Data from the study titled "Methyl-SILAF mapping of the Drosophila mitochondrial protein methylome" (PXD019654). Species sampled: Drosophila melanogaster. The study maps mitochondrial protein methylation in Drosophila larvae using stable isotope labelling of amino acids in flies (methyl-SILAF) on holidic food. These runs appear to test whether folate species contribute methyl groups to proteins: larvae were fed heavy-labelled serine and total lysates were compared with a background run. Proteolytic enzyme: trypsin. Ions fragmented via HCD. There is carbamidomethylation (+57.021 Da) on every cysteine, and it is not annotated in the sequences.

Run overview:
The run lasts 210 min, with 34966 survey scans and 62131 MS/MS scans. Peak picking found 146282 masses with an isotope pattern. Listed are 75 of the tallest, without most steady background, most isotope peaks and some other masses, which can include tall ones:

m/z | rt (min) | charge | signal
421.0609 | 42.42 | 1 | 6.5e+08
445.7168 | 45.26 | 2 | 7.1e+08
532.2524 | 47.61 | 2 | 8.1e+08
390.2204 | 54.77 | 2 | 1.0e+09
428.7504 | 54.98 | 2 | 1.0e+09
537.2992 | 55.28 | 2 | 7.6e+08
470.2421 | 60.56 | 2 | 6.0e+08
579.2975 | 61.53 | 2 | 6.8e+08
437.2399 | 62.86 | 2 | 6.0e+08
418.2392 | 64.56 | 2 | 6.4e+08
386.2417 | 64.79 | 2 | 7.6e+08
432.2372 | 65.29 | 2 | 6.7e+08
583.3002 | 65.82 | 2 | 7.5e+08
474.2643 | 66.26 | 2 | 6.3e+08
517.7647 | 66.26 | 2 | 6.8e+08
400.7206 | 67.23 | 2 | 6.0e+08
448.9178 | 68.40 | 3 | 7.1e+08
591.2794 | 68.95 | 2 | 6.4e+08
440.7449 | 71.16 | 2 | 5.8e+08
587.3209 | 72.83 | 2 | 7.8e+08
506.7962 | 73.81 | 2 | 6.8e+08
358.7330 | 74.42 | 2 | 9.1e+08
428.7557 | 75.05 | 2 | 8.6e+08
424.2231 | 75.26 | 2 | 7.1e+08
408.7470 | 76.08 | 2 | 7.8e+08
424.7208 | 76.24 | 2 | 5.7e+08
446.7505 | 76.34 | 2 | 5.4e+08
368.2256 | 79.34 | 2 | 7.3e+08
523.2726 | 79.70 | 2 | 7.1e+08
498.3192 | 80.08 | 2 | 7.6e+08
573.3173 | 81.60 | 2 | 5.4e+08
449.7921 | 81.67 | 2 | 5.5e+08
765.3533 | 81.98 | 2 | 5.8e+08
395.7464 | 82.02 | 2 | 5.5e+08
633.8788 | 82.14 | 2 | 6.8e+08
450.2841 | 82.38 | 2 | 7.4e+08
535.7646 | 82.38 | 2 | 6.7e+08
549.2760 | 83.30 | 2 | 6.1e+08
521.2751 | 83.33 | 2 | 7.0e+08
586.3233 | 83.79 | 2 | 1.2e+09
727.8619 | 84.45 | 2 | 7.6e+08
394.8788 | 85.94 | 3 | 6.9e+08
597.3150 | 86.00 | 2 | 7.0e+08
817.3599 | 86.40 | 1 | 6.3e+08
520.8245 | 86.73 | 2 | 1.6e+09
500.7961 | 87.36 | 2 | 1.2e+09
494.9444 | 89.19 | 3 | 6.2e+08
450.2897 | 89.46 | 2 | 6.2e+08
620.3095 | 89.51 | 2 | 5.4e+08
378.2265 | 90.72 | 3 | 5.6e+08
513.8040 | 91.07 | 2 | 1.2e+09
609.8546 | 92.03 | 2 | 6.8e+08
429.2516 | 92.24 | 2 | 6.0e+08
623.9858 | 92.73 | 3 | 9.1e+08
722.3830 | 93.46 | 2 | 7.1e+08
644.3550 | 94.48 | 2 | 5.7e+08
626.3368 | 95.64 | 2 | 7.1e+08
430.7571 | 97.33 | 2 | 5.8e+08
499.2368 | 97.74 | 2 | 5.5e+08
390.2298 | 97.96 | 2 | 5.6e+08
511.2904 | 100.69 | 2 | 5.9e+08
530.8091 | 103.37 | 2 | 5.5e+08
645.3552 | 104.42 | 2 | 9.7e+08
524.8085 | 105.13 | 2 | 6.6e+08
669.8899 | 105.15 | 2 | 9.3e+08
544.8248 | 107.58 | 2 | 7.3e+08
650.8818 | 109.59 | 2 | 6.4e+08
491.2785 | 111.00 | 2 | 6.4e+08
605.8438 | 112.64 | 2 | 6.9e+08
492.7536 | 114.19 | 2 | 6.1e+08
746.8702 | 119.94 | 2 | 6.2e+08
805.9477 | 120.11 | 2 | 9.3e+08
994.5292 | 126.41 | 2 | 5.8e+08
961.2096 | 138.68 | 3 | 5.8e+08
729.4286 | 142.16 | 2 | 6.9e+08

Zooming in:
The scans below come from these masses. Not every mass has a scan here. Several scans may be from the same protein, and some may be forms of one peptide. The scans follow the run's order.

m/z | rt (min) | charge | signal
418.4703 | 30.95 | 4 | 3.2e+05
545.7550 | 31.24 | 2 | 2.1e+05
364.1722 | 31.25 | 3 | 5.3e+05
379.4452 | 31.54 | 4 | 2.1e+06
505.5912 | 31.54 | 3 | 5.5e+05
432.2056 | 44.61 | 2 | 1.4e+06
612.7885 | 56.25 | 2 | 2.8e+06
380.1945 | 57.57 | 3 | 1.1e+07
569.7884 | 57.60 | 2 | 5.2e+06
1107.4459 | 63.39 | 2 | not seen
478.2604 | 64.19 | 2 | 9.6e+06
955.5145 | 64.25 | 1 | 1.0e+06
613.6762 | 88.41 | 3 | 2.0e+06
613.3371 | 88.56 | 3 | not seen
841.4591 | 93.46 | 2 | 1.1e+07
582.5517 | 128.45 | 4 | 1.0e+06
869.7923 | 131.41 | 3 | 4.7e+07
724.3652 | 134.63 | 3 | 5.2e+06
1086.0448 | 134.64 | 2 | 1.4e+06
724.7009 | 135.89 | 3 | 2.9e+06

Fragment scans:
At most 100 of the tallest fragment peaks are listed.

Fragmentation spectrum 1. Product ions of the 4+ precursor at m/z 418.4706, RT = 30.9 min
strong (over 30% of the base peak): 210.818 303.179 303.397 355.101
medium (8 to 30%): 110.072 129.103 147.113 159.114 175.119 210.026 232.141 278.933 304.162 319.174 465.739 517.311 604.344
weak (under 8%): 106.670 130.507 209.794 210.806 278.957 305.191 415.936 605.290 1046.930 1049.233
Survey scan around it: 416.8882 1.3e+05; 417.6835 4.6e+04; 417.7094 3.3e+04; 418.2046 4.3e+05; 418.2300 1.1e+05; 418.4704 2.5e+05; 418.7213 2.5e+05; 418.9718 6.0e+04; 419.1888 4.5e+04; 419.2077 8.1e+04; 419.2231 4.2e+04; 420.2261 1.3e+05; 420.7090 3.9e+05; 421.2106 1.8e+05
Annotated peaks:
175.119 y1 +R
232.141 y2 +G
319.174 y3 +S
517.311 y5 +VV
604.344 y6 +S
465.739 b7^2
110.072 imm H
Ranking:
  RRVEHHDHSVVSGR (strong, 90%)

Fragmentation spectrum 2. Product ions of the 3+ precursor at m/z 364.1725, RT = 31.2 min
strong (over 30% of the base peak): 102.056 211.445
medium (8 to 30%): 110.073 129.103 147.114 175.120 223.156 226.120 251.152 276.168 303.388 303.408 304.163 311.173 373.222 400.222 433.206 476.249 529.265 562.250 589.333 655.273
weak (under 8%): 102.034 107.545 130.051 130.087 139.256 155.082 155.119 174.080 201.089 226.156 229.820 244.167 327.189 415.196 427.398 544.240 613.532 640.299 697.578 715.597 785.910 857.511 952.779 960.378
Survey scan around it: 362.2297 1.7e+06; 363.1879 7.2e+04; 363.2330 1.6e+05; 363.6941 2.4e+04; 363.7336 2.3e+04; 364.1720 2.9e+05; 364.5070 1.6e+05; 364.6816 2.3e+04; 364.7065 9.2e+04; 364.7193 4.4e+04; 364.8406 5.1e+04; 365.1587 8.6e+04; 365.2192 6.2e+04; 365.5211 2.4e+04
Annotated peaks:
175.120 y1 +R
304.163 y2 +E
433.206 y3 +E
562.250 y4 +E
400.222 b4
529.265 b5 +E
415.196 y3-18
544.240 y4-18
311.173 b3-18
640.299 b6-18
102.056 imm E
Ranking:
  KAEAEEEER (very strong, 99%)

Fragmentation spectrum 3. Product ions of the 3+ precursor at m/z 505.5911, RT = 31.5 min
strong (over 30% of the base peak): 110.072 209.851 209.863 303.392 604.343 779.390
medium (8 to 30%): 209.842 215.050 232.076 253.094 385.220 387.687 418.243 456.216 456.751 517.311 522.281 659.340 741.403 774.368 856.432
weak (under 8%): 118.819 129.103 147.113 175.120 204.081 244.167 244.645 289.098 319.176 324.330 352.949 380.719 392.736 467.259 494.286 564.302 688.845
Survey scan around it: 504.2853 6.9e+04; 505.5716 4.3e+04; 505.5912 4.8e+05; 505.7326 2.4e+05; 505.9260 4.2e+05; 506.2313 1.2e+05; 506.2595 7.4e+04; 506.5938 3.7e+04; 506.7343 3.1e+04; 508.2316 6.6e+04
Against scan 1, this peptide measures about 156.10 Da lighter. Recurring here: scan 1's y1, y3, y5 and y6. Moved by the same mass, divided by the ion's charge: scan 1's b7^2 to 387.687 (b6^2 here).
Annotated peaks:
175.120 y1 +R
319.176 y3 +SG
418.243 y4 +V
517.311 y5 +V
604.343 y6 +S
741.403 y7 +H
856.432 y8 +D
385.220 b3 +RVE
522.281 b4 +H
659.340 b5 +H
774.368 b6 +D
387.687 b6^2
456.216 b7^2 +H
494.286 a4
110.072 imm H
Ranking:
  RVEHHDHSVVSGR (very strong, 99%)

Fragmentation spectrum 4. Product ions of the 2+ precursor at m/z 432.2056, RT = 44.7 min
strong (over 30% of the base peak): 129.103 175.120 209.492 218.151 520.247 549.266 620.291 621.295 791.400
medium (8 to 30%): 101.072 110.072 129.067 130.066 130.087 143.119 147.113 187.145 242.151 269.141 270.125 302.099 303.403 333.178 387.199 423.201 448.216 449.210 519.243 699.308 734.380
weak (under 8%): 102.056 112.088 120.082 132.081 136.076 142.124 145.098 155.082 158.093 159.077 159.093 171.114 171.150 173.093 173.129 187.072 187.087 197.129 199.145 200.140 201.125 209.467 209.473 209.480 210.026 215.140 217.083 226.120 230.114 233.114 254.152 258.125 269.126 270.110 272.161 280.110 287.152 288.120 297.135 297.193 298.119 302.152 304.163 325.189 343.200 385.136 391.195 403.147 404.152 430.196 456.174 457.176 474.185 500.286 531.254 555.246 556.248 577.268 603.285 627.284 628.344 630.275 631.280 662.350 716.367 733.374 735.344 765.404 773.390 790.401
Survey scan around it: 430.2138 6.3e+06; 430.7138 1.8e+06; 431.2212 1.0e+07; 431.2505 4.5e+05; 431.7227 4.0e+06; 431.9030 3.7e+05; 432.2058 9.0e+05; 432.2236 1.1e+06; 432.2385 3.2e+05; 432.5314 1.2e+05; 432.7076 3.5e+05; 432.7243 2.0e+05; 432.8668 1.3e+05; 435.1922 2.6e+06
Annotated peaks:
175.120 y1 +R
304.163 y2 +E
391.195 y3 +S
448.216 y4 +G
549.266 y5 +T
735.344 y6 +W
158.093 y1-17
531.254 y5-18
297.135 b2-18
298.119 b2-17
101.072 a1
287.152 a2
423.201 precursor-18^2
102.056 imm E
112.088 imm R-17
159.093 imm W
Ranking:
  QWTGSER (very strong, 99%)
Likely also present: AGLTADDAK/2 at m/z 431.22, with b2 129.067, y1 147.113, y2 218.151, b3 242.151, y3 333.178, b4 343.200, y5 519.243, y6 620.291, y7 733.374, y8 790.401

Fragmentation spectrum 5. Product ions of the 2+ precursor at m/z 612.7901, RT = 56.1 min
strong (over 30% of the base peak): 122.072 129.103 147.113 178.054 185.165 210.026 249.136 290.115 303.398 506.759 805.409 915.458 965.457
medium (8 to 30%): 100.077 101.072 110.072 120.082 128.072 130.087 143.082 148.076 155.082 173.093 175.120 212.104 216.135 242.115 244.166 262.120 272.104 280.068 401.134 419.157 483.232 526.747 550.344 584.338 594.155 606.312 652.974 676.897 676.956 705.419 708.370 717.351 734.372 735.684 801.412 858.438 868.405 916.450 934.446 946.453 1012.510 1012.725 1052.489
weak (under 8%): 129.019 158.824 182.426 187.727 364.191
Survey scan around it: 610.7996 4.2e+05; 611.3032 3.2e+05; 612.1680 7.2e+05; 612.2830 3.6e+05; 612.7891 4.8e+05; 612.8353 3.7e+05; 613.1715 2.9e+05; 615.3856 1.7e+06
Annotated peaks:
175.120 y1 +R
708.370 y5
868.405 y6 +C
965.457 y7 +P
483.232 y7^2
1052.489 y8 +S
526.747 y8^2
173.093 b2 +AT
155.082 b2-18
242.115 b3-18
120.082 imm F
Ranking:
  ATSPCEEFKR (very strong, 99%)

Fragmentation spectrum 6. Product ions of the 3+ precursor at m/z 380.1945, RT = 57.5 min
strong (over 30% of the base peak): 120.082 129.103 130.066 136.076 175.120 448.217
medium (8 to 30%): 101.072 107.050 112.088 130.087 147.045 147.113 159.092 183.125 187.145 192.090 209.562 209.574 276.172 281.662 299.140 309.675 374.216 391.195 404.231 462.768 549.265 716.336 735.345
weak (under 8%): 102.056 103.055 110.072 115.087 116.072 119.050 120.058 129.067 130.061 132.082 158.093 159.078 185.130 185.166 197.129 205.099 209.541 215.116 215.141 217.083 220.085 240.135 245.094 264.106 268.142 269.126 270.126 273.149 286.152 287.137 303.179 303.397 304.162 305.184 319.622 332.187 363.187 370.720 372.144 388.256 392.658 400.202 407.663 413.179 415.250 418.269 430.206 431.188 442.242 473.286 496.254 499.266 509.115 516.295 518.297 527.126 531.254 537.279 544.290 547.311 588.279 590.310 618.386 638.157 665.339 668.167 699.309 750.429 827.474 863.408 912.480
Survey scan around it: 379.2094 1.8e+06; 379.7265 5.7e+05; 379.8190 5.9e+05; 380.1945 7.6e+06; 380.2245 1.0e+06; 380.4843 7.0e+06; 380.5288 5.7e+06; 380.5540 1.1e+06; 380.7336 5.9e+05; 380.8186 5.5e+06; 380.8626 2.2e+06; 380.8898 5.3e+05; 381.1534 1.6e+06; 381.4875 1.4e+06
Relative to scan 4, the neutral mass is about 275.17 Da heavier. The peaks in common include scan 4's y1, y2, y3, y4, y5 and y6.
Annotated peaks:
175.120 y1 +R
304.162 y2 +E
391.195 y3 +S
448.217 y4 +G
549.265 y5 +T
735.345 y6 +W
863.408 y7 +Q
496.254 y8^2 +K
276.172 b2 +FK
404.231 b3 +Q
590.310 b4 +W
158.093 y1-17
286.152 y2-18
287.137 y2-17
430.206 y4-18
431.188 y4-17
531.254 y5-18
544.290 int KQWT
101.072 imm Q
102.056 imm E
112.088 imm R-17
120.082 imm F
159.092 imm W
Ranking:
  FKQWTGSER (very strong, 99%)

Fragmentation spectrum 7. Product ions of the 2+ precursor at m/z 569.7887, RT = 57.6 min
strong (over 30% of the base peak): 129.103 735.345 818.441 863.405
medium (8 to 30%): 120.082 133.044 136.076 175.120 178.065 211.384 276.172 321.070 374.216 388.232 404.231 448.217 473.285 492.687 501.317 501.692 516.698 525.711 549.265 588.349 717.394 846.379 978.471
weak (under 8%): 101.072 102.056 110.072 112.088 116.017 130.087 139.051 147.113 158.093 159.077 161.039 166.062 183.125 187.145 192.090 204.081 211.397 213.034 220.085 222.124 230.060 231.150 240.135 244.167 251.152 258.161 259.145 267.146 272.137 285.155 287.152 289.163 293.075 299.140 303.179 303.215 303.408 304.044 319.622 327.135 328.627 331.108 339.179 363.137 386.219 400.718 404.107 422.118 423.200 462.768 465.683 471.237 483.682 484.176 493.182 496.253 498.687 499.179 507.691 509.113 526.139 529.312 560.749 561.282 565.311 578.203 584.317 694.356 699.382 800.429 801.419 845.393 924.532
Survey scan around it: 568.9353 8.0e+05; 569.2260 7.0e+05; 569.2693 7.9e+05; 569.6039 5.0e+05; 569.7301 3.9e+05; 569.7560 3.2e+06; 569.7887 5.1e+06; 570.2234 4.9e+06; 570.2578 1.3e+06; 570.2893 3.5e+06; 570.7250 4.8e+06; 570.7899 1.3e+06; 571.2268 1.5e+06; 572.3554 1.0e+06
The same neutral mass as scan 6, at another charge and at about the same time. The peaks in common include scan 6's b2, b3, y1, y4, y5, y6, y7 and y8^2.
Annotated peaks:
175.120 y1 +R
448.217 y4 +GSE
549.265 y5 +T
735.345 y6 +W
863.405 y7 +Q
496.253 y8^2 +K
276.172 b2 +FK
404.231 b3 +Q
158.093 y1-17
845.393 y7-18
846.379 y7-17
423.200 y7-18^2
258.161 b2-18
259.145 b2-17
386.219 b3-18
101.072 imm Q
102.056 imm E
112.088 imm R-17
120.082 imm F
Ranking:
  FKQWTGSER (very strong, 99%)
Likely also present: CCTESLVNR/2 at m/z 569.76, with y2 289.163, b2 321.070, y3 388.232, b3 422.118, y4 501.317, y5 588.349, y6 717.394, y7 818.441, y8 978.471

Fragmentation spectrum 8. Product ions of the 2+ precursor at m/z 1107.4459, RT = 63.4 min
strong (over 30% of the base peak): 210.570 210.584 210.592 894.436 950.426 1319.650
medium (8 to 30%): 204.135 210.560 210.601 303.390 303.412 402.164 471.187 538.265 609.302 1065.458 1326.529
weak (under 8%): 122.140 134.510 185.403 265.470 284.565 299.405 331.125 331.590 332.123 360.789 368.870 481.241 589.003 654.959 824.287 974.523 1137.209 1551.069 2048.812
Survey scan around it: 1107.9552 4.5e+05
Annotated peaks:
204.135 y2 +GK
481.241 y4 +NY
538.265 y5 +G
609.302 y6 +A
950.426 y9 +PDE
1065.458 y10 +D
1326.529 y12 +TC
331.125 b4
402.164 b5 +A
471.187 b6-18
Ranking:
  SDAGASQDGVTCDPDEAGNYGK (strong, 90%)

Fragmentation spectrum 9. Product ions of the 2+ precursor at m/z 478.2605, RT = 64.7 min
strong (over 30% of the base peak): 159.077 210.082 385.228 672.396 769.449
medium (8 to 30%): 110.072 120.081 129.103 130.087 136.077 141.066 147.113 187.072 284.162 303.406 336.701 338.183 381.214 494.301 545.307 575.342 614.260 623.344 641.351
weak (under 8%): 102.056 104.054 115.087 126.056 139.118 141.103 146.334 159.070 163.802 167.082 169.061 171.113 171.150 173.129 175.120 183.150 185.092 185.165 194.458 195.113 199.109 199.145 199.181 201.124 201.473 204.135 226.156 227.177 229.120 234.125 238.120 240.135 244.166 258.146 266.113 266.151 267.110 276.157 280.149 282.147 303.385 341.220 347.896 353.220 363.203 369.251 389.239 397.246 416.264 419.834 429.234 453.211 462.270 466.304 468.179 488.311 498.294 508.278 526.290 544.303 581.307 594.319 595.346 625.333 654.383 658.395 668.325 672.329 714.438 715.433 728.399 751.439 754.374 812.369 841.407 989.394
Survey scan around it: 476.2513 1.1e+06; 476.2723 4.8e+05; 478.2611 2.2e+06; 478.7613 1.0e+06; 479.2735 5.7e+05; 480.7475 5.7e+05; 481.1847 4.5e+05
Annotated peaks:
147.113 y1 +K
276.157 y2 +E
389.239 y3 +L
488.311 y4 +V
575.342 y5 +S
672.396 y6 +P
336.701 y6^2
769.449 y7 +P
385.228 y7^2
187.072 b2 +DA
129.103 y1-18
130.087 y1-17
258.146 y2-18
654.383 y6-18
751.439 y7-18
169.061 b2-18
266.113 b3-18
159.077 a2
167.082 int PS-18
185.092 int PS
195.113 int PP
266.151 int APP
282.147 int PPS
284.162 int PSV
381.214 int PPSV
397.246 int PSVL
429.234 int SVLE
494.301 int PPSVL
526.290 int PSVLE
623.344 int PPSVLE
102.056 imm E
Ranking:
  DAPPSVLEK (very strong, 99%)

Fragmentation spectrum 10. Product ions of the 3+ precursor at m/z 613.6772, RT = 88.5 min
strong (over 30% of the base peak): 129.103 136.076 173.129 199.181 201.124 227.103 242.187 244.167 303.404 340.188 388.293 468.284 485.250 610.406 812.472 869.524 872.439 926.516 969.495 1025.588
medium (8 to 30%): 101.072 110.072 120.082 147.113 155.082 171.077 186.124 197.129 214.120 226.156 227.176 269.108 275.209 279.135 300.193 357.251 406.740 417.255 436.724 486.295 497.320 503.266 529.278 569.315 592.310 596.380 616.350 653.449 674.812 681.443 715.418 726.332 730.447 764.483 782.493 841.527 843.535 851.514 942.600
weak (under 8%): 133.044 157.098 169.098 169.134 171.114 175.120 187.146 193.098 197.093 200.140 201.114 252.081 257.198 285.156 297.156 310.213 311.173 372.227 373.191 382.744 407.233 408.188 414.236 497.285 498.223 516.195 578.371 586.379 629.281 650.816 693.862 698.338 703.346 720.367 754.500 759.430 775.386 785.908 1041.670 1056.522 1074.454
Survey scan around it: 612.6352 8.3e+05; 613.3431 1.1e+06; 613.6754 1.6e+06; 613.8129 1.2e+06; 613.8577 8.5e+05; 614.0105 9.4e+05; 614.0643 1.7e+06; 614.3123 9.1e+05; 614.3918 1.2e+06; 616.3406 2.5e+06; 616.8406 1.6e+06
Annotated peaks:
147.113 y1 +K
244.167 y2 +P
357.251 y3 +L
775.386 y7
872.439 y8 +P
436.724 y8^2
969.495 y9 +P
485.250 y9^2
1056.522 y10 +S
497.320 b5
610.406 b6 +L
681.443 b7 +A
782.493 b8 +T
869.524 b9 +S
129.103 y1-18
226.156 y2-18
764.483 b8-18
382.744 b8-18^2
851.514 b9-18
653.449 a7
754.500 a8
841.527 a9
498.223 int PPSSE
516.195 int PSSED
629.281 int PSSEDL
Ranking:
  RLVAGLATSPPSSEDLPK isolated at M+1 (strong, 95%)

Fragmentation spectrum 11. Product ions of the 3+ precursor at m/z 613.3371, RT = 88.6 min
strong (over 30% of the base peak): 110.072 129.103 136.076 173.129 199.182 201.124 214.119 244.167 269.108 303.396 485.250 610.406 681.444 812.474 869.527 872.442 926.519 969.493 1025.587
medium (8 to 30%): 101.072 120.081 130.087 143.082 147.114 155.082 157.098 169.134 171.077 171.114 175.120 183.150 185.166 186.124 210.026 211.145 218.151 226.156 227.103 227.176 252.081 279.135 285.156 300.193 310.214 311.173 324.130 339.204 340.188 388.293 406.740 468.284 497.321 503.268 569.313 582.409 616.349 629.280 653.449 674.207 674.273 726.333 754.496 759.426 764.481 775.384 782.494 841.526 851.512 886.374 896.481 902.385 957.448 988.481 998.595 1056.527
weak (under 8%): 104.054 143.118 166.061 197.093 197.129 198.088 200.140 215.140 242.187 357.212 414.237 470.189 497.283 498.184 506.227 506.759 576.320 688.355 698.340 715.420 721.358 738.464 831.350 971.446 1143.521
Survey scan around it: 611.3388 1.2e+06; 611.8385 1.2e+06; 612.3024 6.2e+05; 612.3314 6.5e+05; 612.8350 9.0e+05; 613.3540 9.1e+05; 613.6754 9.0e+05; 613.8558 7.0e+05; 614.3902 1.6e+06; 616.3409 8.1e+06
Annotated peaks:
147.114 y1 +K
244.167 y2 +P
688.355 y6
775.384 y7 +S
872.442 y8 +P
969.493 y9 +P
485.250 y9^2
1056.527 y10 +S
497.321 b5
610.406 b6 +L
681.444 b7 +A
782.494 b8 +T
869.527 b9 +S
129.103 y1-18
130.087 y1-17
226.156 y2-18
764.481 b8-18
851.512 b9-18
582.409 a6
653.449 a7
754.496 a8
841.526 a9
629.280 int PSSEDL
Ranking:
  RLVAGLATSPPSSEDLPK (strong, 90%)

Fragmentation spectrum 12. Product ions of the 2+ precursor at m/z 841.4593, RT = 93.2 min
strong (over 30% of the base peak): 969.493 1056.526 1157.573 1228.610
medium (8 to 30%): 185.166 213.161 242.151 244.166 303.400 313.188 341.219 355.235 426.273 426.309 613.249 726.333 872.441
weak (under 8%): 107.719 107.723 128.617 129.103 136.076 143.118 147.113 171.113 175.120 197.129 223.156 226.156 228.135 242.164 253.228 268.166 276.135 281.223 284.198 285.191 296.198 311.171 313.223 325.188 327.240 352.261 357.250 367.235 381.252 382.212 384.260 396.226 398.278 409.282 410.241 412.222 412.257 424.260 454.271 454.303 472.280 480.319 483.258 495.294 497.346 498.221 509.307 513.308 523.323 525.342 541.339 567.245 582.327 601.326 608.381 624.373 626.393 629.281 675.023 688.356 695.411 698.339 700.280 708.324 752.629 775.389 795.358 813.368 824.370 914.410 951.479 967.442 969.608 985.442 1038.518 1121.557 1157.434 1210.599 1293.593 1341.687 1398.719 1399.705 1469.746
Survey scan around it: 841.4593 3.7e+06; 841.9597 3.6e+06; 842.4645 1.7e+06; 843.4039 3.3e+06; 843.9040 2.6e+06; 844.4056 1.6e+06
Against scan 11, this peptide measures about 156.09 Da lighter. The peaks in common include that scan's y1, y2, y6, y7, y8, y9 and y10.
Annotated peaks:
147.113 y1 +K
244.166 y2 +P
357.250 y3 +L
472.280 y4 +D
601.326 y5 +E
688.356 y6 +S
775.389 y7 +S
872.441 y8 +P
969.493 y9 +P
1056.526 y10 +S
1157.573 y11 +T
1228.610 y12 +A
1341.687 y13 +L
1398.719 y14 +G
1469.746 y15 +A
213.161 b2 +LV
284.198 b3 +A
341.219 b4 +G
454.303 b5 +L
525.342 b6 +A
626.393 b7 +T
129.103 y1-18
226.156 y2-18
454.271 y4-18
951.479 y9-18
1038.518 y10-18
1210.599 y12-18
608.381 b7-18
695.411 b8-18
185.166 a2
313.223 a4
426.309 a5
497.346 a6
143.118 int VA-28
171.113 int VA
228.135 int VAG
242.151 int AGL
313.188 int AGLA
498.221 int PPSSE
613.249 int PPSSED
629.281 int PSSEDL
Ranking:
  LVAGLATSPPSSEDLPK (very strong, 99%)

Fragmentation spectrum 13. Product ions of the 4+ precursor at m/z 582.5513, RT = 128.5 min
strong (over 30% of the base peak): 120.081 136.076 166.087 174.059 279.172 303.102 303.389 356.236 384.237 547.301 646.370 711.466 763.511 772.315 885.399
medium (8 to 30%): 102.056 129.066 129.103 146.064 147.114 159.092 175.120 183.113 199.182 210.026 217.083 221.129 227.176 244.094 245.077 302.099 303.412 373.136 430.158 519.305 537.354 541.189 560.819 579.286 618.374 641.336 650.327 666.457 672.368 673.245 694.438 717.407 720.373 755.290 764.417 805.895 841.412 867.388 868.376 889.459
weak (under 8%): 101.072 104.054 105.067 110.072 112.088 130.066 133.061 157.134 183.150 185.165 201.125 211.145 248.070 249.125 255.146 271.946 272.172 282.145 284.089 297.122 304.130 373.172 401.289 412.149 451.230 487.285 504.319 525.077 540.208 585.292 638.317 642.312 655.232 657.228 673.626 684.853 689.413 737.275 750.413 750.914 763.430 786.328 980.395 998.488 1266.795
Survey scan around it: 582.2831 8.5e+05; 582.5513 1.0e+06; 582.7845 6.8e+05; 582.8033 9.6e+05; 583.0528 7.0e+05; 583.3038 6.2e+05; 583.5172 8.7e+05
Annotated peaks:
175.120 y1 +R
711.466 y6
356.236 y6^2
487.285 y8^2 +FD
560.819 y9^2 +F
805.895 y14^2
841.412 y15^2 +A
384.237 b3 +RNL
547.301 b4 +Y
646.370 b5 +V
717.407 b6 +A
889.459 b8 +GD
694.438 y6-17
519.305 a4
618.374 a5
689.413 a6
244.094 int AGD
537.354 int PLLGR
112.088 imm R-17
120.081 imm F
136.076 imm Y
Ranking:
  RNLYVAGDASCFFDPLLGRR (strong, 90%)

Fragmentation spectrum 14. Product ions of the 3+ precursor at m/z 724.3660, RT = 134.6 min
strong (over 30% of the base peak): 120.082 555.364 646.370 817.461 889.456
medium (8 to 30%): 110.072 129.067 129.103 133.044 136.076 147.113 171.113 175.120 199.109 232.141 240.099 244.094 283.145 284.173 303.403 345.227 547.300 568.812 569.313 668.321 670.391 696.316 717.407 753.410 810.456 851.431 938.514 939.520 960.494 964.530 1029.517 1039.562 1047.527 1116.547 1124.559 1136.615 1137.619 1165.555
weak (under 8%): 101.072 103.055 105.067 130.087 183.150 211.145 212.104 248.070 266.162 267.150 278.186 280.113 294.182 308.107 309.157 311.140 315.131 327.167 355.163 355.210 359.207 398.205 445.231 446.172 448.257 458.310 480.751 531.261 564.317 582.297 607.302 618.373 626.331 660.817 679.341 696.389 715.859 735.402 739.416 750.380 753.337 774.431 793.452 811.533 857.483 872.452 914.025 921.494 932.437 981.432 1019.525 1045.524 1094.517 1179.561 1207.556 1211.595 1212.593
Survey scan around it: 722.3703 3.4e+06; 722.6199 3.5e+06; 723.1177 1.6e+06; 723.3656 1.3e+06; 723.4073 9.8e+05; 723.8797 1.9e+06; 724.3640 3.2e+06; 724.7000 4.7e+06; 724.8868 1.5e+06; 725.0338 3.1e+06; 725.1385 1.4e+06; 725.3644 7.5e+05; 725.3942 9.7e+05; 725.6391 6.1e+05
Compared with scan 13, this peptide measures about 156.10 Da lighter. Recurring here: that scan's b4, b5, b6, b8 and y1. Shifted by that mass, divided by the ion's charge: that scan's y6 to 555.364 (y5 here), y6^2 to 278.186 (y5^2 here).
Annotated peaks:
175.120 y1 +R
232.141 y2 +G
345.227 y3 +L
458.310 y4 +L
555.364 y5 +P
278.186 y5^2
670.391 y6 +D
817.461 y7 +F
964.530 y8 +F
1124.559 y9 +C
1211.595 y10 +S
547.300 b4
646.370 b5 +V
717.407 b6 +A
359.207 b6^2
774.431 b7 +G
889.456 b8 +D
445.231 b8^2
960.494 b9 +A
480.751 b9^2
1047.527 b10 +S
1207.556 b11 +C
1029.517 b10-18
618.373 a5
1019.525 a10
1179.561 a11
101.072 int AG-28
129.067 int AG
171.113 int VA
183.150 int PL-28
211.145 int PL
244.094 int AGD
248.070 int SC
280.113 int CF-28
308.107 int CF
315.131 int AGDA
120.082 imm F
133.044 imm C(cam)
136.076 imm Y
1212.593 y10 M+1
Ranking:
  RNLYVAGDASCFFDPLLGR (very strong, 99%)

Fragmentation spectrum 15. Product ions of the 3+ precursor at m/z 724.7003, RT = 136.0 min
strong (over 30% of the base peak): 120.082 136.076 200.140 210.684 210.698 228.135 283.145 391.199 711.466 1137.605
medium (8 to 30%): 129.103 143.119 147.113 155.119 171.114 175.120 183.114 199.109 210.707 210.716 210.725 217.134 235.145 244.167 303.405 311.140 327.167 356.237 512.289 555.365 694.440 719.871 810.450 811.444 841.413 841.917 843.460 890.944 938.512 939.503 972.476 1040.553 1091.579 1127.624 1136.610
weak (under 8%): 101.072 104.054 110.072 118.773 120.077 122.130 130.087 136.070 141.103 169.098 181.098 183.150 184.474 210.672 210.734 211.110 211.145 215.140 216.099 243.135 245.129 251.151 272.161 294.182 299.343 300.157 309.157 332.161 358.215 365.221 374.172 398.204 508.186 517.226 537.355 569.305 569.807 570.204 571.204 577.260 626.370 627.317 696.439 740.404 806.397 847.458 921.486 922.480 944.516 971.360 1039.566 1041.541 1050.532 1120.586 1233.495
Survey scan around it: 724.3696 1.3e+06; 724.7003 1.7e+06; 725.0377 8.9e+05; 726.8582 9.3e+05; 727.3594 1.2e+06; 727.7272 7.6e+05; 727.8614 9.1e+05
Annotated peaks:
175.120 y1 +R
711.466 y6
356.237 y6^2
719.871 y12^2
841.413 y15^2 +AGD
890.944 y16^2 +V
972.476 y17^2 +Y
228.135 b2 +NL
391.199 b3 +Y
694.440 y6-17
211.110 b2-17
374.172 b3-17
200.140 a2
537.355 int PLLGR
570.204 int CFFD
120.082 imm F
136.076 imm Y
571.204 int CFFD M+1
841.917 y15^2 M+1
Ranking:
  NLYVAGDASCFFDPLLGRR isolated at M+1 (strong, 90%)

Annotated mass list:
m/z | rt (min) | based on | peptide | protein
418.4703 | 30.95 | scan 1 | RRVEHHDHSVVSGR | AIF
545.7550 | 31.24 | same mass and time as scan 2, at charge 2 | KAEAEEEER | AIF
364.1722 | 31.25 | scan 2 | KAEAEEEER | AIF
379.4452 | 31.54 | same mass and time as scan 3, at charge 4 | RVEHHDHSVVSGR | AIF
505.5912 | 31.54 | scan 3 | RVEHHDHSVVSGR | AIF
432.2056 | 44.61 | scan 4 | QWTGSER | AIF
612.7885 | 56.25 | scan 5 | ATSPCEEFKR | AIF
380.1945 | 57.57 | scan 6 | FKQWTGSER | AIF
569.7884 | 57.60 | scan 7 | FKQWTGSER | AIF
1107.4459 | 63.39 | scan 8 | SDAGASQDGVTCDPDEAGNYGK | AIF
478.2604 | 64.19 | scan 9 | DAPPSVLEK | AIF
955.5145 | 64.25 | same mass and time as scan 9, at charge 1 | DAPPSVLEK | AIF
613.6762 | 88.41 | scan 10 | RLVAGLATSPPSSEDLPK isolated at M+1 | AIF
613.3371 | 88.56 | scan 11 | RLVAGLATSPPSSEDLPK | AIF
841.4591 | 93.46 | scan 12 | LVAGLATSPPSSEDLPK | AIF
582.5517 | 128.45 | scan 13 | RNLYVAGDASCFFDPLLGRR | AIF
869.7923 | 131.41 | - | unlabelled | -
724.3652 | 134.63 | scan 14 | RNLYVAGDASCFFDPLLGR | AIF
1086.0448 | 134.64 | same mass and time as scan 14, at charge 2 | RNLYVAGDASCFFDPLLGR | AIF
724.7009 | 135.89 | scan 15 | NLYVAGDASCFFDPLLGRR isolated at M+1 | AIF

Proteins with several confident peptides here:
- Scans 1, 2, 3, 4, 5, 6, 7, 8, 9, 10, 11, 12, 13, 14 and 15: 13 peptides of Putative apoptosis-inducing factor 1, mitochondrial (AIF, Q9VQ79). These scans cover residues 149-158, 225-233, 236-253, 318-326, 397-405, 557-589 and 668-689 of its 739 residues.